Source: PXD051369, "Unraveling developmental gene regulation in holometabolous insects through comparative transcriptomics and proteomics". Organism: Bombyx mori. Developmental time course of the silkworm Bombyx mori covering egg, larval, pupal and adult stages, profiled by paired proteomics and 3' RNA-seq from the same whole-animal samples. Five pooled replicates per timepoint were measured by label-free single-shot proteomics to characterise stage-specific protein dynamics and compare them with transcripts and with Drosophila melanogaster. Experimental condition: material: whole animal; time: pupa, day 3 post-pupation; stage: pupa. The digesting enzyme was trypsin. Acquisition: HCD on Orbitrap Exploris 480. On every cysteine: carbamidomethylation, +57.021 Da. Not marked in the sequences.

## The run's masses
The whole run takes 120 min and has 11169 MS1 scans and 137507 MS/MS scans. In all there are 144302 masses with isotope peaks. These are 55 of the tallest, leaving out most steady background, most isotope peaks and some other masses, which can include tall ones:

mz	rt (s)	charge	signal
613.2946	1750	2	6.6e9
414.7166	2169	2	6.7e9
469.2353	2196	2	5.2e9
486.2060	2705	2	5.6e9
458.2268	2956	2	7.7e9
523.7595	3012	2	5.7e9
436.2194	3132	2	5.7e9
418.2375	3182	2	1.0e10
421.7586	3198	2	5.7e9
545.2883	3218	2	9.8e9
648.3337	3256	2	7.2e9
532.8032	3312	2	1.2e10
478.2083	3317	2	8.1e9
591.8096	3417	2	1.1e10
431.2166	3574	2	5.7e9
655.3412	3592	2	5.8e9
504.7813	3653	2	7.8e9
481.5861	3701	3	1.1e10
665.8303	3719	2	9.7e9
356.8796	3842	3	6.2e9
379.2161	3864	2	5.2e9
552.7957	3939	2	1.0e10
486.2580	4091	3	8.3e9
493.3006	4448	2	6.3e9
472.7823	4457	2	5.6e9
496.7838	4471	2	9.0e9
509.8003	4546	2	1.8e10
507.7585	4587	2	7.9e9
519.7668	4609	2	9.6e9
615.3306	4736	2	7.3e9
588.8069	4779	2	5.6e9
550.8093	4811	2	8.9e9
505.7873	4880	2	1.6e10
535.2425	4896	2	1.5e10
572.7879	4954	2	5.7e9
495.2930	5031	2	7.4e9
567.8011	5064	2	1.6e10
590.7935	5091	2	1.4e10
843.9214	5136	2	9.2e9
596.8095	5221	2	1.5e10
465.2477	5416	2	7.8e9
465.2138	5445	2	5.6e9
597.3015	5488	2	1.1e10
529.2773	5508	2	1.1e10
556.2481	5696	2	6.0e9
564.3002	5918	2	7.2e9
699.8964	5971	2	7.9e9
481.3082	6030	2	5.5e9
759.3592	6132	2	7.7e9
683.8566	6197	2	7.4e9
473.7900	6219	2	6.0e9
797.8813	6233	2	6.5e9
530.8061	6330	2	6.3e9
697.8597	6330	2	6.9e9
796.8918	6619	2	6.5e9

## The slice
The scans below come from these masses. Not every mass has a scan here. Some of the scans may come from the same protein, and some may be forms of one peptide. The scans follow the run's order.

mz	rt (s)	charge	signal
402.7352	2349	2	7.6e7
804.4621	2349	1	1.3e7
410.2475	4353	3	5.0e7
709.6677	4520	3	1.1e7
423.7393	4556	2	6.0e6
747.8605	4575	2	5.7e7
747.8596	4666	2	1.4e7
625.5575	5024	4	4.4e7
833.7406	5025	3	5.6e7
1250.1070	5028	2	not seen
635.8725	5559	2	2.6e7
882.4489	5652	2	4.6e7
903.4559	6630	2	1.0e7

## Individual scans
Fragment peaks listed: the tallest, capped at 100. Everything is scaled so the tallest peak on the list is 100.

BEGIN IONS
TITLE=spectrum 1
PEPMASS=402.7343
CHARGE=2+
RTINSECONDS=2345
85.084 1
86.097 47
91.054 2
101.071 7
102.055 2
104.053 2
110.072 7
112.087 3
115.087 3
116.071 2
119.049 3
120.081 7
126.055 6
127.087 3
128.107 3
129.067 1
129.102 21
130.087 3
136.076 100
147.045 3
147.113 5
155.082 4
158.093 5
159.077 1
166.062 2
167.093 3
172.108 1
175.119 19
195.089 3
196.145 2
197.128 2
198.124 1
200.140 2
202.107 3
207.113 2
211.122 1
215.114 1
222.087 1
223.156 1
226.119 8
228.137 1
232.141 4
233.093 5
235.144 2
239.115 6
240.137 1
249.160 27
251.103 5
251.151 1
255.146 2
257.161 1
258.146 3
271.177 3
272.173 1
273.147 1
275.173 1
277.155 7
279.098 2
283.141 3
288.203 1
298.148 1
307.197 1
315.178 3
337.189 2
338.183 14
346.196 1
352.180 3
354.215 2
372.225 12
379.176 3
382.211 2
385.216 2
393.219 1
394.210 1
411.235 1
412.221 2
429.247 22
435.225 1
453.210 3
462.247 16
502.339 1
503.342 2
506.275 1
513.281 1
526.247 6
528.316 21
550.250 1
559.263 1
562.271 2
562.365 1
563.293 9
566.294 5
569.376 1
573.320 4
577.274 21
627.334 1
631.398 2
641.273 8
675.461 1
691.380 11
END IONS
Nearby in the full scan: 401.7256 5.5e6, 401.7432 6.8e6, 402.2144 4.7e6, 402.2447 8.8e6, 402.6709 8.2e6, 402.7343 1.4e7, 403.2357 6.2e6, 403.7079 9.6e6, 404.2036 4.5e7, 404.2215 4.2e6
Leading candidate: LYVGPQK, 0.99
Source protein: protein-glutamine gamma-glutamyltransferase (A0A8R2R716)
Ion assignments: Imm-L/I = 86.097, Imm-Q = 101.071, int(GP-CO) = 127.087, y1-H2O = 129.102, y1-NH3 = 130.087, Imm-Y = 136.076, y1 = 147.113, int(GP) = 155.082, int(PQ-CO) = 198.124, int(PQ) = 226.119, a2 = 249.160, y2-H2O = 257.161, y2-NH3 = 258.146, y2 = 275.173, b2 = 277.155, int(GPQ) = 283.141, y6²⁺ = 346.196, y3-H2O = 354.215, y3 = 372.225, int(VGPQ) = 382.211, y4-H2O = 411.235, y4-NH3 = 412.221, y4 = 429.247, y5 = 528.316, y6 = 691.380

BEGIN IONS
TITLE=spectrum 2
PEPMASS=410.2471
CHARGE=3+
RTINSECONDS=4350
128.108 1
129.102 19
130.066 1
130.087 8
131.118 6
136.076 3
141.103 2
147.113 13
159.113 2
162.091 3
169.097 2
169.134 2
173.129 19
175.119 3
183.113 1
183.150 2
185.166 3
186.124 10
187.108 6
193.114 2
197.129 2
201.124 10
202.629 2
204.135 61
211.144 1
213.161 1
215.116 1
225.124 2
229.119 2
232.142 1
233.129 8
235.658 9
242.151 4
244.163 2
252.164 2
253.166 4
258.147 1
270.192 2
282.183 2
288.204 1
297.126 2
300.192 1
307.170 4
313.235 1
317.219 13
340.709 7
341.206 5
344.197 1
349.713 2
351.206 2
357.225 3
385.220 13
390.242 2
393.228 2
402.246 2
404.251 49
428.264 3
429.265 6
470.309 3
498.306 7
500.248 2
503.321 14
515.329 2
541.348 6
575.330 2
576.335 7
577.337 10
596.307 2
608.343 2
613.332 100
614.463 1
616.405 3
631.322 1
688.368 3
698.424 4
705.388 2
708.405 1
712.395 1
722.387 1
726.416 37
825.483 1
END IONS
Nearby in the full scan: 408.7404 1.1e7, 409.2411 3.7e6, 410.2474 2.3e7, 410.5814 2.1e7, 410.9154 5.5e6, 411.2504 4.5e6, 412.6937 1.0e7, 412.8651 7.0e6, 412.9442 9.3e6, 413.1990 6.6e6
Leading candidate: LRDIDLVSIGK, 0.99
Source protein: protein-glutamine gamma-glutamyltransferase (A0A8R2R716)
Ion assignments: y1-H2O = 129.102, y1-NH3 = 130.087, y1 = 147.113, y3²⁺ = 159.113, int(SI-CO) = 173.129, int(SI-H2O) = 183.113, int(LV-CO) = 185.166, y2-H2O = 186.124, y2-NH3 = 187.108, b3²⁺ = 193.114, int(SI) = 201.124, y4²⁺ = 202.629, y2 = 204.135, int(LV) = 213.161, int(DI) = 229.119, y5²⁺ = 252.164, b2-NH3 = 253.166, int(SIG) = 258.147, b2 = 270.192, y3-NH3 = 300.192, b5²⁺ = 307.170, y3 = 317.219, a3 = 357.225, b3 = 385.220, y4 = 404.251, a4 = 470.309, b4 = 498.306, int(RDID) = 500.248, y5 = 503.321, b5-NH3 = 596.307, b5 = 613.332, y6 = 616.405, a6 = 698.424, b6-H2O = 708.405, b6 = 726.416, b7 = 825.483

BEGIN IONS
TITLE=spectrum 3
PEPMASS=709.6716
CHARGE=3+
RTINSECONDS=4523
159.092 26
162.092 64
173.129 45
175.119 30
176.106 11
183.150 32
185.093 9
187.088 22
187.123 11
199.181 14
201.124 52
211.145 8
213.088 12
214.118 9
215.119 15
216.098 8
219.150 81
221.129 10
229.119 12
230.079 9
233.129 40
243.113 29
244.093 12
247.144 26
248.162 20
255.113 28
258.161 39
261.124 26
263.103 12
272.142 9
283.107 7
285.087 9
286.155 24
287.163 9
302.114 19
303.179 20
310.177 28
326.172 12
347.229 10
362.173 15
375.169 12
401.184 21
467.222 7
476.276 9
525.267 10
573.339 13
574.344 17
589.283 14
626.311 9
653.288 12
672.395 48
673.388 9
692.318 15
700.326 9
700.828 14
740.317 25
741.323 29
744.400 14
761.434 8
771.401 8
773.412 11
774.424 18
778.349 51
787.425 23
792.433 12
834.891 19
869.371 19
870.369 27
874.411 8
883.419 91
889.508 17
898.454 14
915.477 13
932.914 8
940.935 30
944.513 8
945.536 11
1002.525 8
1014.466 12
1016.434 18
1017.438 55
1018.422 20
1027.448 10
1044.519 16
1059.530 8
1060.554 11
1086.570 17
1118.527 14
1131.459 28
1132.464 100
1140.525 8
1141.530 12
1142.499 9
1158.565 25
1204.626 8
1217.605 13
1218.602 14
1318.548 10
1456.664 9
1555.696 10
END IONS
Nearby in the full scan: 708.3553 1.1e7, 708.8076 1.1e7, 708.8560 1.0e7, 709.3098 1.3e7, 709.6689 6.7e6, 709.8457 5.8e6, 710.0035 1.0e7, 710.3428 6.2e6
Leading candidate: VFDPIGDEDREDITSQYK, 0.99
Source protein: protein-glutamine gamma-glutamyltransferase (A0A8R2R716)
Ion assignments: a2 = 219.150, b2 = 247.144, y2 = 310.177, int(DPI) = 326.172, b3 = 362.173, y4 = 525.267, y15³⁺ = 589.283, y5 = 626.311, y11²⁺ = 692.318, y12-NH3²⁺ = 741.323, y13²⁺ = 778.349, y14²⁺ = 834.891, y15-H2O²⁺ = 874.411, y15²⁺ = 883.419, y16²⁺ = 940.935, y17²⁺ = 1014.466, y13 = 1555.696

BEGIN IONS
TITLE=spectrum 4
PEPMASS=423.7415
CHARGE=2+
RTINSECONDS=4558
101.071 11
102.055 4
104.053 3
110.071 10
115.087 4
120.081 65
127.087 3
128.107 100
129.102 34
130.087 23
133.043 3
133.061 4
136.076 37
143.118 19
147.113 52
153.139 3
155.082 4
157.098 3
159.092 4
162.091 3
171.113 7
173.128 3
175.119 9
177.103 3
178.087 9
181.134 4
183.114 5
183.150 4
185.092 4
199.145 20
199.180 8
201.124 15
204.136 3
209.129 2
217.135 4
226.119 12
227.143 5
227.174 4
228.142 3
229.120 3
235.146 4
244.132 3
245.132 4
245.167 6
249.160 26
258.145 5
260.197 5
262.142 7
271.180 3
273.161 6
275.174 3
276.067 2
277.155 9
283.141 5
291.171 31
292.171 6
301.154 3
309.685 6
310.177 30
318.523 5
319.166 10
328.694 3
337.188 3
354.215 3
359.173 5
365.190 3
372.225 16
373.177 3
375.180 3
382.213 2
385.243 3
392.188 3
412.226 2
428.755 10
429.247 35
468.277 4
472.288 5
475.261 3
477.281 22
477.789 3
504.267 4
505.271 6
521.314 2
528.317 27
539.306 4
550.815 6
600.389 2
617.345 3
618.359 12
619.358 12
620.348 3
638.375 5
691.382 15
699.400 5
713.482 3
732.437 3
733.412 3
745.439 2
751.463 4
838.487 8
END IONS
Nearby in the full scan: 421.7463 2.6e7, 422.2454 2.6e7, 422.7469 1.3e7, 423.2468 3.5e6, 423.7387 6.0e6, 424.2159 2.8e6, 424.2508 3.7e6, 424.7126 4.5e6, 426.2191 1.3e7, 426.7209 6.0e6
Against scan 1, the neutral mass is about 42.01 Da heavier. Recurring here: scan 1's y1, y2, y3, y4, y5 and y6. Shifted by that mass: that scan's b2 to 319.166.
Leading candidate: [Acetyl]-LYVGPQK, 0.90
Source protein: protein-glutamine gamma-glutamyltransferase (A0A8R2R716)
Ion assignments: Imm-Q = 101.071, a1 = 128.107, y1-H2O = 129.102, y1-NH3 = 130.087, Imm-Y = 136.076, y1 = 147.113, y2-NH3 = 258.145, y2 = 275.174, int(GPQ) = 283.141, a2 = 291.171, b2-H2O = 301.154, b2 = 319.166, y3-H2O = 354.215, y3 = 372.225, int(VGPQ) = 382.213, y4-NH3 = 412.226, y4 = 429.247, b4 = 475.261, y5 = 528.317, y6 = 691.382

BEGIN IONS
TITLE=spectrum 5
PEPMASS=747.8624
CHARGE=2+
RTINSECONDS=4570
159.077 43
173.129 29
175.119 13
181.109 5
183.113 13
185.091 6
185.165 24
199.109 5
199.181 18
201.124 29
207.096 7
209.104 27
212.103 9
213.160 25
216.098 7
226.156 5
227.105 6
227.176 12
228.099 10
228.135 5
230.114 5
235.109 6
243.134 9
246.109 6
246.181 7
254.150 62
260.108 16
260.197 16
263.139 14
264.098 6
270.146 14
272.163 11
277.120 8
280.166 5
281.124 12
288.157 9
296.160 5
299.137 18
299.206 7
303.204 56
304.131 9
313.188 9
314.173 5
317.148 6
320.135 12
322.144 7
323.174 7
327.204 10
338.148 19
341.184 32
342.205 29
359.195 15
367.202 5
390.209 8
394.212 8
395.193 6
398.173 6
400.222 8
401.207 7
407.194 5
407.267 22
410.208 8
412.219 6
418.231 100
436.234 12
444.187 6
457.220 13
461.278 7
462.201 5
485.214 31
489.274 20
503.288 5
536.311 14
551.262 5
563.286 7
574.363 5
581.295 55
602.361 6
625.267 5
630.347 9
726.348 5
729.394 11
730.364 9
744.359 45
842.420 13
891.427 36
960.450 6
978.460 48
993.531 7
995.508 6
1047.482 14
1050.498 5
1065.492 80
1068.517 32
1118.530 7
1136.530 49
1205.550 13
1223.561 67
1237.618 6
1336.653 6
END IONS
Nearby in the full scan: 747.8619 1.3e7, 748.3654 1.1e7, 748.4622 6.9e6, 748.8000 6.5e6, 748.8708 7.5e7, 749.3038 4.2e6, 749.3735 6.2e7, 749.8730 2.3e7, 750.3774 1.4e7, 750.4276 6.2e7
Leading candidate: ASLSASSFYYN[Deamidated]GVK, 0.99
Source protein: protein-glutamine gamma-glutamyltransferase (A0A8R2R716)
Ion assignments: b2 = 159.077, int(SL-CO) = 173.129, int(SL-H2O) = 183.113, int(SL) = 201.124, int(SAS-H2O) = 228.099, int(SF) = 235.109, int(SAS) = 246.109, y2 = 246.181, b3-H2O = 254.150, int(SLS-H2O) = 270.146, b3 = 272.163, int(SLS) = 288.157, y3 = 303.204, int(SSF-H2O) = 304.131, int(SSF) = 322.144, b4-H2O = 341.184, b4 = 359.195, int(SFY) = 398.173, y4-H2O = 400.222, y4-NH3 = 401.207, b5-H2O = 412.219, y4 = 418.231, y5 = 581.295, y6 = 744.359, y7 = 891.427, y8-H2O = 960.450, y8 = 978.460, y9-H2O = 1047.482, y9 = 1065.492, y10 = 1136.530, y11-H2O = 1205.550, y11 = 1223.561, y12 = 1336.653

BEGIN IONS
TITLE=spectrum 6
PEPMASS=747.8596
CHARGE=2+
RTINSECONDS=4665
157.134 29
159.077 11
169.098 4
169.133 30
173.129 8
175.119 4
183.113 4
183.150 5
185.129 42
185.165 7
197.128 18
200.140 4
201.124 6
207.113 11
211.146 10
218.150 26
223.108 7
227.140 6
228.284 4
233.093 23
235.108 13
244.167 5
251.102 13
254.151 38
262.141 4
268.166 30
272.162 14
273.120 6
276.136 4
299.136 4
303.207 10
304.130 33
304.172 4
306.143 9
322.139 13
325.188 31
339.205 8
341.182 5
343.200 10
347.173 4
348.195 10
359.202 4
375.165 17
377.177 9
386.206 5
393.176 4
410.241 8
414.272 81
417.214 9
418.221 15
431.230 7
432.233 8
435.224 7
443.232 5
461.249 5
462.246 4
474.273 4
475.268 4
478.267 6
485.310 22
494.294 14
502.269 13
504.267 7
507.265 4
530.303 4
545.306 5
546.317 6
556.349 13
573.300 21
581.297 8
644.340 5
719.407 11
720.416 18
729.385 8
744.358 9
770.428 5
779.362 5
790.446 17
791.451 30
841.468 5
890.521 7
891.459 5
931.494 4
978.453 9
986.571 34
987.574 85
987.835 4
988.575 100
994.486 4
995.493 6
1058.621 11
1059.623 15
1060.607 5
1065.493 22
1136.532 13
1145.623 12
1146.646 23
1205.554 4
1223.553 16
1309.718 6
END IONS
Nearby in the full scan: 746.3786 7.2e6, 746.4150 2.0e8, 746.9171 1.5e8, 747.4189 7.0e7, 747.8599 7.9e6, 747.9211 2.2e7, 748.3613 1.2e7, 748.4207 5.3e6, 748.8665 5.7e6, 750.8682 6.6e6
The same precursor as scan 5, but 2 min later. Shared peaks include that scan's b3, y3, y5, y6, y8, y9, y10 and y11.
Leading candidate: ASLSASSFYYN[Deamidated]GVK, 0.90
Source protein: protein-glutamine gamma-glutamyltransferase (A0A8R2R716)
Ion assignments: b2 = 159.077, a3 = 244.167, b3-H2O = 254.151, b3 = 272.162, y3 = 303.207, b4-H2O = 341.182, y5 = 581.297, y6 = 744.358, y8 = 978.453, y9 = 1065.493, y10 = 1136.532, y11-H2O = 1205.554, y11 = 1223.553

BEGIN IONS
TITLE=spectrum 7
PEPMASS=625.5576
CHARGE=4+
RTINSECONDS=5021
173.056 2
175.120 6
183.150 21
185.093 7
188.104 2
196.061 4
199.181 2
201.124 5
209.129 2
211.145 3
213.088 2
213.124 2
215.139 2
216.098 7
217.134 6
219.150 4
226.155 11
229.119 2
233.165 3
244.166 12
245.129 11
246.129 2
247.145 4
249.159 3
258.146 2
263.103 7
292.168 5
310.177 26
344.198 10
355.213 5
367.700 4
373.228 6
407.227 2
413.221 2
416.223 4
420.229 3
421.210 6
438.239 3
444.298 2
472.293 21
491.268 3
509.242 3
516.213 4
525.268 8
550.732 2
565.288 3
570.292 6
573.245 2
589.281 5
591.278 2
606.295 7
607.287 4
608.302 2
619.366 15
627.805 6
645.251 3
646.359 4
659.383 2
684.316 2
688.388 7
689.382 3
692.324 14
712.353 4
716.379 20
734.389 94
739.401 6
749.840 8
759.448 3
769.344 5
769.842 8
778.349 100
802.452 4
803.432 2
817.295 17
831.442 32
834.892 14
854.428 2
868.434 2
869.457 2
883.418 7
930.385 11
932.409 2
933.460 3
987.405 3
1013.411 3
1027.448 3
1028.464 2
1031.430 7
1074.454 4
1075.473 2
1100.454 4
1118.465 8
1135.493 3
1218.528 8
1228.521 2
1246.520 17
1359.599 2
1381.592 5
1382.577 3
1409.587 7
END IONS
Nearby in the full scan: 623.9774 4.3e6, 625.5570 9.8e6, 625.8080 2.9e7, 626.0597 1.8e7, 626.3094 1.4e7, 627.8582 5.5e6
Relative to scan 3, this peptide measures about 372.21 Da heavier. The peaks in common include scan 3's y2, y4, y11²⁺, y13²⁺, y14²⁺, y15²⁺ and y15³⁺. Shifted by that mass: that scan's b2 to 619.366 (b5 here), b3 to 734.389 (b6 here).
Leading candidate: KPFVFDPIGDEDREDITSQYK, 0.99
Source protein: protein-glutamine gamma-glutamyltransferase (A0A8R2R716)
Ion assignments: int(GD) = 173.056, int(PI-CO) = 183.150, int(DP-CO) = 185.093, int(SQ-CO) = 188.104, int(DI-CO) = 201.124, b2-NH3 = 209.129, int(PI) = 211.145, int(DP) = 213.088, int(IT) = 215.139, int(SQ) = 216.098, int(PF-CO) = 217.134, int(FV-CO) = 219.150, b2 = 226.155, int(DI) = 229.119, int(PF) = 245.129, int(FV) = 247.145, int(FD) = 263.103, y2-H2O = 292.168, y2 = 310.177, int(PFV) = 344.198, b3-H2O = 355.213, b6²⁺ = 367.700, b3 = 373.228, b7²⁺ = 416.223, y3-NH3 = 421.210, y3 = 438.239, a4 = 444.298, b4 = 472.293, int(PFVF) = 491.268, int(FVFD) = 509.242, y4 = 525.268, y9²⁺ = 570.292, y15³⁺ = 589.281, int(PFVFD) = 606.295, y5-H2O = 608.302, b5 = 619.366, y10²⁺ = 627.805, y11²⁺ = 692.324, b6-H2O = 716.379, b6 = 734.389, y6 = 739.401, y12²⁺ = 749.840, y13-H2O²⁺ = 769.344, y13-NH3²⁺ = 769.842, y13²⁺ = 778.349, b7 = 831.442, y14²⁺ = 834.892, y7 = 854.428, y15²⁺ = 883.418

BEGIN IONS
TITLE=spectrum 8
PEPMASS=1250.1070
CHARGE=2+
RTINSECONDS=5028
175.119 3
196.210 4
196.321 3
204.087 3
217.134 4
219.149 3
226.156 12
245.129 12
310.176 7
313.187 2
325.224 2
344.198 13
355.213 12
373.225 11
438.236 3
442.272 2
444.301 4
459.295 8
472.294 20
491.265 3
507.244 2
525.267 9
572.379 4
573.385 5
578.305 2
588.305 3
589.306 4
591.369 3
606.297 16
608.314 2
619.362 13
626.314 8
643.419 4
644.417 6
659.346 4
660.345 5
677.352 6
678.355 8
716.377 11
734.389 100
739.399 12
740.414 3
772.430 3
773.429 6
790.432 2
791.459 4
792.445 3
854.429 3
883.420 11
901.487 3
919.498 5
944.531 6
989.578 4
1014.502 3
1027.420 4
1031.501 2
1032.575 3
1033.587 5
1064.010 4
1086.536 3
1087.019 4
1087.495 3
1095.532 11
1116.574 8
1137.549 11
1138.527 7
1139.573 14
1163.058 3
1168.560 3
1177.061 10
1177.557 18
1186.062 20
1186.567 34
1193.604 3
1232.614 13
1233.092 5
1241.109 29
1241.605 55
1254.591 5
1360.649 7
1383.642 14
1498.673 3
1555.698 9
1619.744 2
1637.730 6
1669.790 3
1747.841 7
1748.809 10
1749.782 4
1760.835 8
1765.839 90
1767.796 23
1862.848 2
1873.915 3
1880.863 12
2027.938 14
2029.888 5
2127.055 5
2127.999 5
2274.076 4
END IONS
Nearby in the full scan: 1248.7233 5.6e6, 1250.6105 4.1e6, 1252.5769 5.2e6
Same neutral mass as scan 7, at another charge and at about the same time. Recurring here: scan 7's b5, b6, y2, y3, y4, y6, y7 and y15²⁺.
Leading candidate: KPFVFDPIGDEDREDITSQYK, 0.99
Source protein: protein-glutamine gamma-glutamyltransferase (A0A8R2R716)
Ion assignments: int(PF-CO) = 217.134, b2 = 226.156, int(PF) = 245.129, y2 = 310.176, int(PFV) = 344.198, b3-H2O = 355.213, b3 = 373.225, y3 = 438.236, a4 = 444.301, b4 = 472.294, int(PFVF) = 491.265, y4 = 525.267, a5 = 591.369, int(PFVFD) = 606.297, y5-H2O = 608.314, b5 = 619.362, y5 = 626.314, b6-H2O = 716.377, b6 = 734.389, y6 = 739.399, y7 = 854.429, y15²⁺ = 883.420, b8 = 944.531, b18²⁺ = 1031.501, y18²⁺ = 1064.010, b19-H2O²⁺ = 1086.536, b19-NH3²⁺ = 1087.019, b19²⁺ = 1095.532, b10 = 1116.574, y19²⁺ = 1137.549, y9 = 1139.573, b20-NH3²⁺ = 1168.560, b20²⁺ = 1177.061, y20-NH3²⁺ = 1177.557, y20²⁺ = 1186.062, y20²⁺ isotope = 1186.567, precursor-H2O²⁺ = 1241.109, precursor-NH3²⁺ = 1241.605, y10 = 1254.591, b12 = 1360.649, y11 = 1383.642, y12 = 1498.673, y13 = 1555.698, y15-H2O = 1747.841, y15-NH3 = 1748.809, b15 = 1760.835, y15 = 1765.839, y16-H2O = 1862.848, b16 = 1873.915, y16 = 1880.863, y17 = 2027.938, y19 = 2274.076

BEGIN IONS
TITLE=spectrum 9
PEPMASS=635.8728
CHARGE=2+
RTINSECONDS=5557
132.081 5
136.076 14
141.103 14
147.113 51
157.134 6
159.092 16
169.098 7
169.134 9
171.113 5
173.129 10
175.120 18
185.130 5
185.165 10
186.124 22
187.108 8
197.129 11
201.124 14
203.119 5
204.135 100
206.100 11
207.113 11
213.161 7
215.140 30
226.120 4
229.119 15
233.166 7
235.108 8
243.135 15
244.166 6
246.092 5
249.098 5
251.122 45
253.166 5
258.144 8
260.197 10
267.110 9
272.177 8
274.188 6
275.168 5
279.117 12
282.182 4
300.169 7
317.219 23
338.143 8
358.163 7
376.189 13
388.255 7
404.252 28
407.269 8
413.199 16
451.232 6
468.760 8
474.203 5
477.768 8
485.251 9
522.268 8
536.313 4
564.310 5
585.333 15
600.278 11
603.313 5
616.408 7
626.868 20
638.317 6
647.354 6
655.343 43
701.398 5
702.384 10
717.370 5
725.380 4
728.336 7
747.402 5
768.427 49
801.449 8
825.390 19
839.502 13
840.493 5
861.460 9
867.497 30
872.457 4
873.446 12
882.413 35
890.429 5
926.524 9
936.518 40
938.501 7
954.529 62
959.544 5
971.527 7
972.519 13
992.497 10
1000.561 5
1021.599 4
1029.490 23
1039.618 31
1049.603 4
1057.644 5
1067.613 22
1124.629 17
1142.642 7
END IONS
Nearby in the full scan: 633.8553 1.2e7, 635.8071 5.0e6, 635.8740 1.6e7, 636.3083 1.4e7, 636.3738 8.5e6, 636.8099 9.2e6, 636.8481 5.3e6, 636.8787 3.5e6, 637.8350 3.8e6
Relative to scan 2, this peptide measures about 42.01 Da heavier. Shared peaks include scan 2's y1, y2, y3, y4 and y6. Moved by the same mass: scan 2's b5 to 655.343, b6 to 768.427, b7 to 867.497.
Leading candidate: [Acetyl]-LRDIDLVSIGK, 0.70
Source protein: protein-glutamine gamma-glutamyltransferase (A0A8R2R716), if the peptide is right
Ion assignments: y1 = 147.113, y2-H2O = 186.124, y2-NH3 = 187.108, y2 = 204.135, int(SIG) = 258.144, y3 = 317.219, y4 = 404.252, b8-H2O²⁺ = 468.760, b8²⁺ = 477.768, y6 = 616.408, precursor-H2O²⁺ = 626.868, b5-NH3 = 638.317, b5 = 655.343, b6 = 768.427, a7 = 839.502, b7 = 867.497, b8-H2O = 936.518, b8 = 954.529, y9 = 959.544, a9 = 1039.618, b9-H2O = 1049.603, b9 = 1067.613, b10 = 1124.629

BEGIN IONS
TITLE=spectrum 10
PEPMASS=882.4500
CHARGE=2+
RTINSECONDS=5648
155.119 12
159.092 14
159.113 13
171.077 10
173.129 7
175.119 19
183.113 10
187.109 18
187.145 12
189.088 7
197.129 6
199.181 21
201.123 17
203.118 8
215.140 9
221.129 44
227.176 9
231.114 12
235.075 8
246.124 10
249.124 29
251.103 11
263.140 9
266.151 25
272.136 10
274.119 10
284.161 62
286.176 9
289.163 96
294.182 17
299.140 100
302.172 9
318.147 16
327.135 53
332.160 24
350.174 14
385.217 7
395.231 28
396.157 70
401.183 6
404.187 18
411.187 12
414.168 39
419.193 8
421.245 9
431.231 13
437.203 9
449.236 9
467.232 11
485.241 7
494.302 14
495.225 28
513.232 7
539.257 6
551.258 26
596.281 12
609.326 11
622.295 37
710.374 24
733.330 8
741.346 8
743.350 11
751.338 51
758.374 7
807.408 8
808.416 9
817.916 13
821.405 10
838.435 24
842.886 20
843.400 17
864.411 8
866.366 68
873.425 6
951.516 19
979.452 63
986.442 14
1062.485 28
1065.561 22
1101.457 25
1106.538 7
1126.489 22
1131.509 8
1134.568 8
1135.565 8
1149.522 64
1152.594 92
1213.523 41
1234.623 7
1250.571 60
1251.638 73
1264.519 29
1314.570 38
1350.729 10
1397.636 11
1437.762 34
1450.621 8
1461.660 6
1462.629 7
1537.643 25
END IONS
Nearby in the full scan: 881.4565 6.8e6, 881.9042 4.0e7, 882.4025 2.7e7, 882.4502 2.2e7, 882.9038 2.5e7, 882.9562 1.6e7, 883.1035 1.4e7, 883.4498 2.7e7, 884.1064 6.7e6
Leading candidate: YYSVVSNLQTDVTFK, 0.99
Source protein: protein-glutamine gamma-glutamyltransferase (A0A8R2R716)
Ion assignments: int(SVV) = 286.176, y2 = 294.182, a2 = 299.140, b2 = 327.135, int(YSV-H2O) = 332.160, int(YSV) = 350.174, y3 = 395.231, b3-H2O = 396.157, b3 = 414.168, a4 = 485.241, y4 = 494.302, b4-H2O = 495.225, b4 = 513.232, y5 = 609.326, y6 = 710.374, y7-NH3 = 821.405, y7 = 838.435, y8 = 951.516, y9 = 1065.561, y10-NH3 = 1135.565, y10 = 1152.594, y12 = 1350.729, y13 = 1437.762
Probable second peptide in the scan: LSTFTSM[Oxidation]LDEAFDNR/2 at m/z 881.90, with y1 = 175.119, b2 = 201.123, y2 = 289.163, b3 = 302.172, y3 = 404.187, y4 = 551.258, y5 = 622.295, y6 = 751.338, y7 = 866.366, y8 = 979.452, y9 = 1126.489, y10 = 1213.523, y11 = 1314.570

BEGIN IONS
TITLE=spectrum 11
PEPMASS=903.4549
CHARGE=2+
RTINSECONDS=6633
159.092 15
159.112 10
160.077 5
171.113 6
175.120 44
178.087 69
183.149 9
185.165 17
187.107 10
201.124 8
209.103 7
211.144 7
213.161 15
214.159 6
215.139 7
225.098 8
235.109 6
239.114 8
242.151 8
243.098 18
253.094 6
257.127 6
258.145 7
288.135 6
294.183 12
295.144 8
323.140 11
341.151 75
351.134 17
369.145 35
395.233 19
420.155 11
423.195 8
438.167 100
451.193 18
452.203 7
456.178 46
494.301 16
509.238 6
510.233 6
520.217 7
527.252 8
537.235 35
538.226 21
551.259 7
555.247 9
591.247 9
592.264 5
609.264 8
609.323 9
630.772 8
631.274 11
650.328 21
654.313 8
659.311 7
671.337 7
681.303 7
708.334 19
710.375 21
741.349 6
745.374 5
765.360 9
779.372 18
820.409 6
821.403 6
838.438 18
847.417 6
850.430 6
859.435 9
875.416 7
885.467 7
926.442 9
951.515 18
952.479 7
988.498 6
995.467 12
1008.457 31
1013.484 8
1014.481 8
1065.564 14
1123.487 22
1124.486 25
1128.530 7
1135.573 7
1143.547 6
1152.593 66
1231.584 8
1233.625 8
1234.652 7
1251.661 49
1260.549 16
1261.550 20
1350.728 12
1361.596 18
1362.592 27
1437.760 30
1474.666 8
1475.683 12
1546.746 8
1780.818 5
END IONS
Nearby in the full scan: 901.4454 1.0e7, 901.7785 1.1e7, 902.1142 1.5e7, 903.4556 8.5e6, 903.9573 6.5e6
Relative to scan 10, the neutral mass is about 42.01 Da heavier. The peaks in common include scan 10's y5, y6, y7, y8, y9, y10, y12 and y13. Shifted by that mass: that scan's b2 to 369.145, b3 to 456.178, b4 to 555.247.
Leading candidate: [Acetyl]-YYSVVSNLQTDVTFK, 0.80
Source protein: protein-glutamine gamma-glutamyltransferase (A0A8R2R716), if the peptide is right
Ion assignments: int(SV-CO) = 159.112, a1 = 178.087, int(SV) = 187.107, int(VT) = 201.124, int(LQ) = 242.151, y2 = 294.183, a2 = 341.151, b2-H2O = 351.134, b2 = 369.145, y3 = 395.233, b3-H2O = 438.167, b3 = 456.178, y4 = 494.301, a4 = 527.252, b4-H2O = 537.235, b4 = 555.247, y5 = 609.323, b5 = 654.313, y6 = 710.375, b6 = 741.349, y7-NH3 = 821.403, y7 = 838.438, y8 = 951.515, y9 = 1065.564, y10-NH3 = 1135.573, y10 = 1152.593, y11 = 1251.661, y12 = 1350.728, y13 = 1437.760

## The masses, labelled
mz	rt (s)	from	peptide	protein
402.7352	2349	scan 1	LYVGPQK	protein-glutamine gamma-glutamyltransferase (A0A8R2R716)
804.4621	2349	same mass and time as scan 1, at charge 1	LYVGPQK	protein-glutamine gamma-glutamyltransferase (A0A8R2R716)
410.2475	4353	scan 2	LRDIDLVSIGK	protein-glutamine gamma-glutamyltransferase (A0A8R2R716)
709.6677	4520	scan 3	VFDPIGDEDREDITSQYK	protein-glutamine gamma-glutamyltransferase (A0A8R2R716)
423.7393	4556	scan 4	[Acetyl]-LYVGPQK	protein-glutamine gamma-glutamyltransferase (A0A8R2R716)
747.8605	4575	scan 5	ASLSASSFYYN[Deamidated]GVK	protein-glutamine gamma-glutamyltransferase (A0A8R2R716)
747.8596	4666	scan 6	ASLSASSFYYN[Deamidated]GVK	protein-glutamine gamma-glutamyltransferase (A0A8R2R716)
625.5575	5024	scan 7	KPFVFDPIGDEDREDITSQYK	protein-glutamine gamma-glutamyltransferase (A0A8R2R716)
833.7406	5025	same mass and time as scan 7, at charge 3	KPFVFDPIGDEDREDITSQYK	protein-glutamine gamma-glutamyltransferase (A0A8R2R716)
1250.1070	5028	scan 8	KPFVFDPIGDEDREDITSQYK	protein-glutamine gamma-glutamyltransferase (A0A8R2R716)
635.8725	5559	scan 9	[Acetyl]-LRDIDLVSIGK (uncertain)	protein-glutamine gamma-glutamyltransferase (A0A8R2R716), if the peptide is right
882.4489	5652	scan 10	YYSVVSNLQTDVTFK	protein-glutamine gamma-glutamyltransferase (A0A8R2R716)
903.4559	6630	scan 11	[Acetyl]-YYSVVSNLQTDVTFK (uncertain)	protein-glutamine gamma-glutamyltransferase (A0A8R2R716), if the peptide is right

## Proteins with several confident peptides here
- Scans 1, 2, 3, 4, 5, 6, 7, 8 and 10: 6 peptides of protein-glutamine gamma-glutamyltransferase (A0A8R2R716). These scans cover residues 430-450, 475-500, 520-533 and 544-550 of its 698 residues. Scans 9 and 11 may belong here too.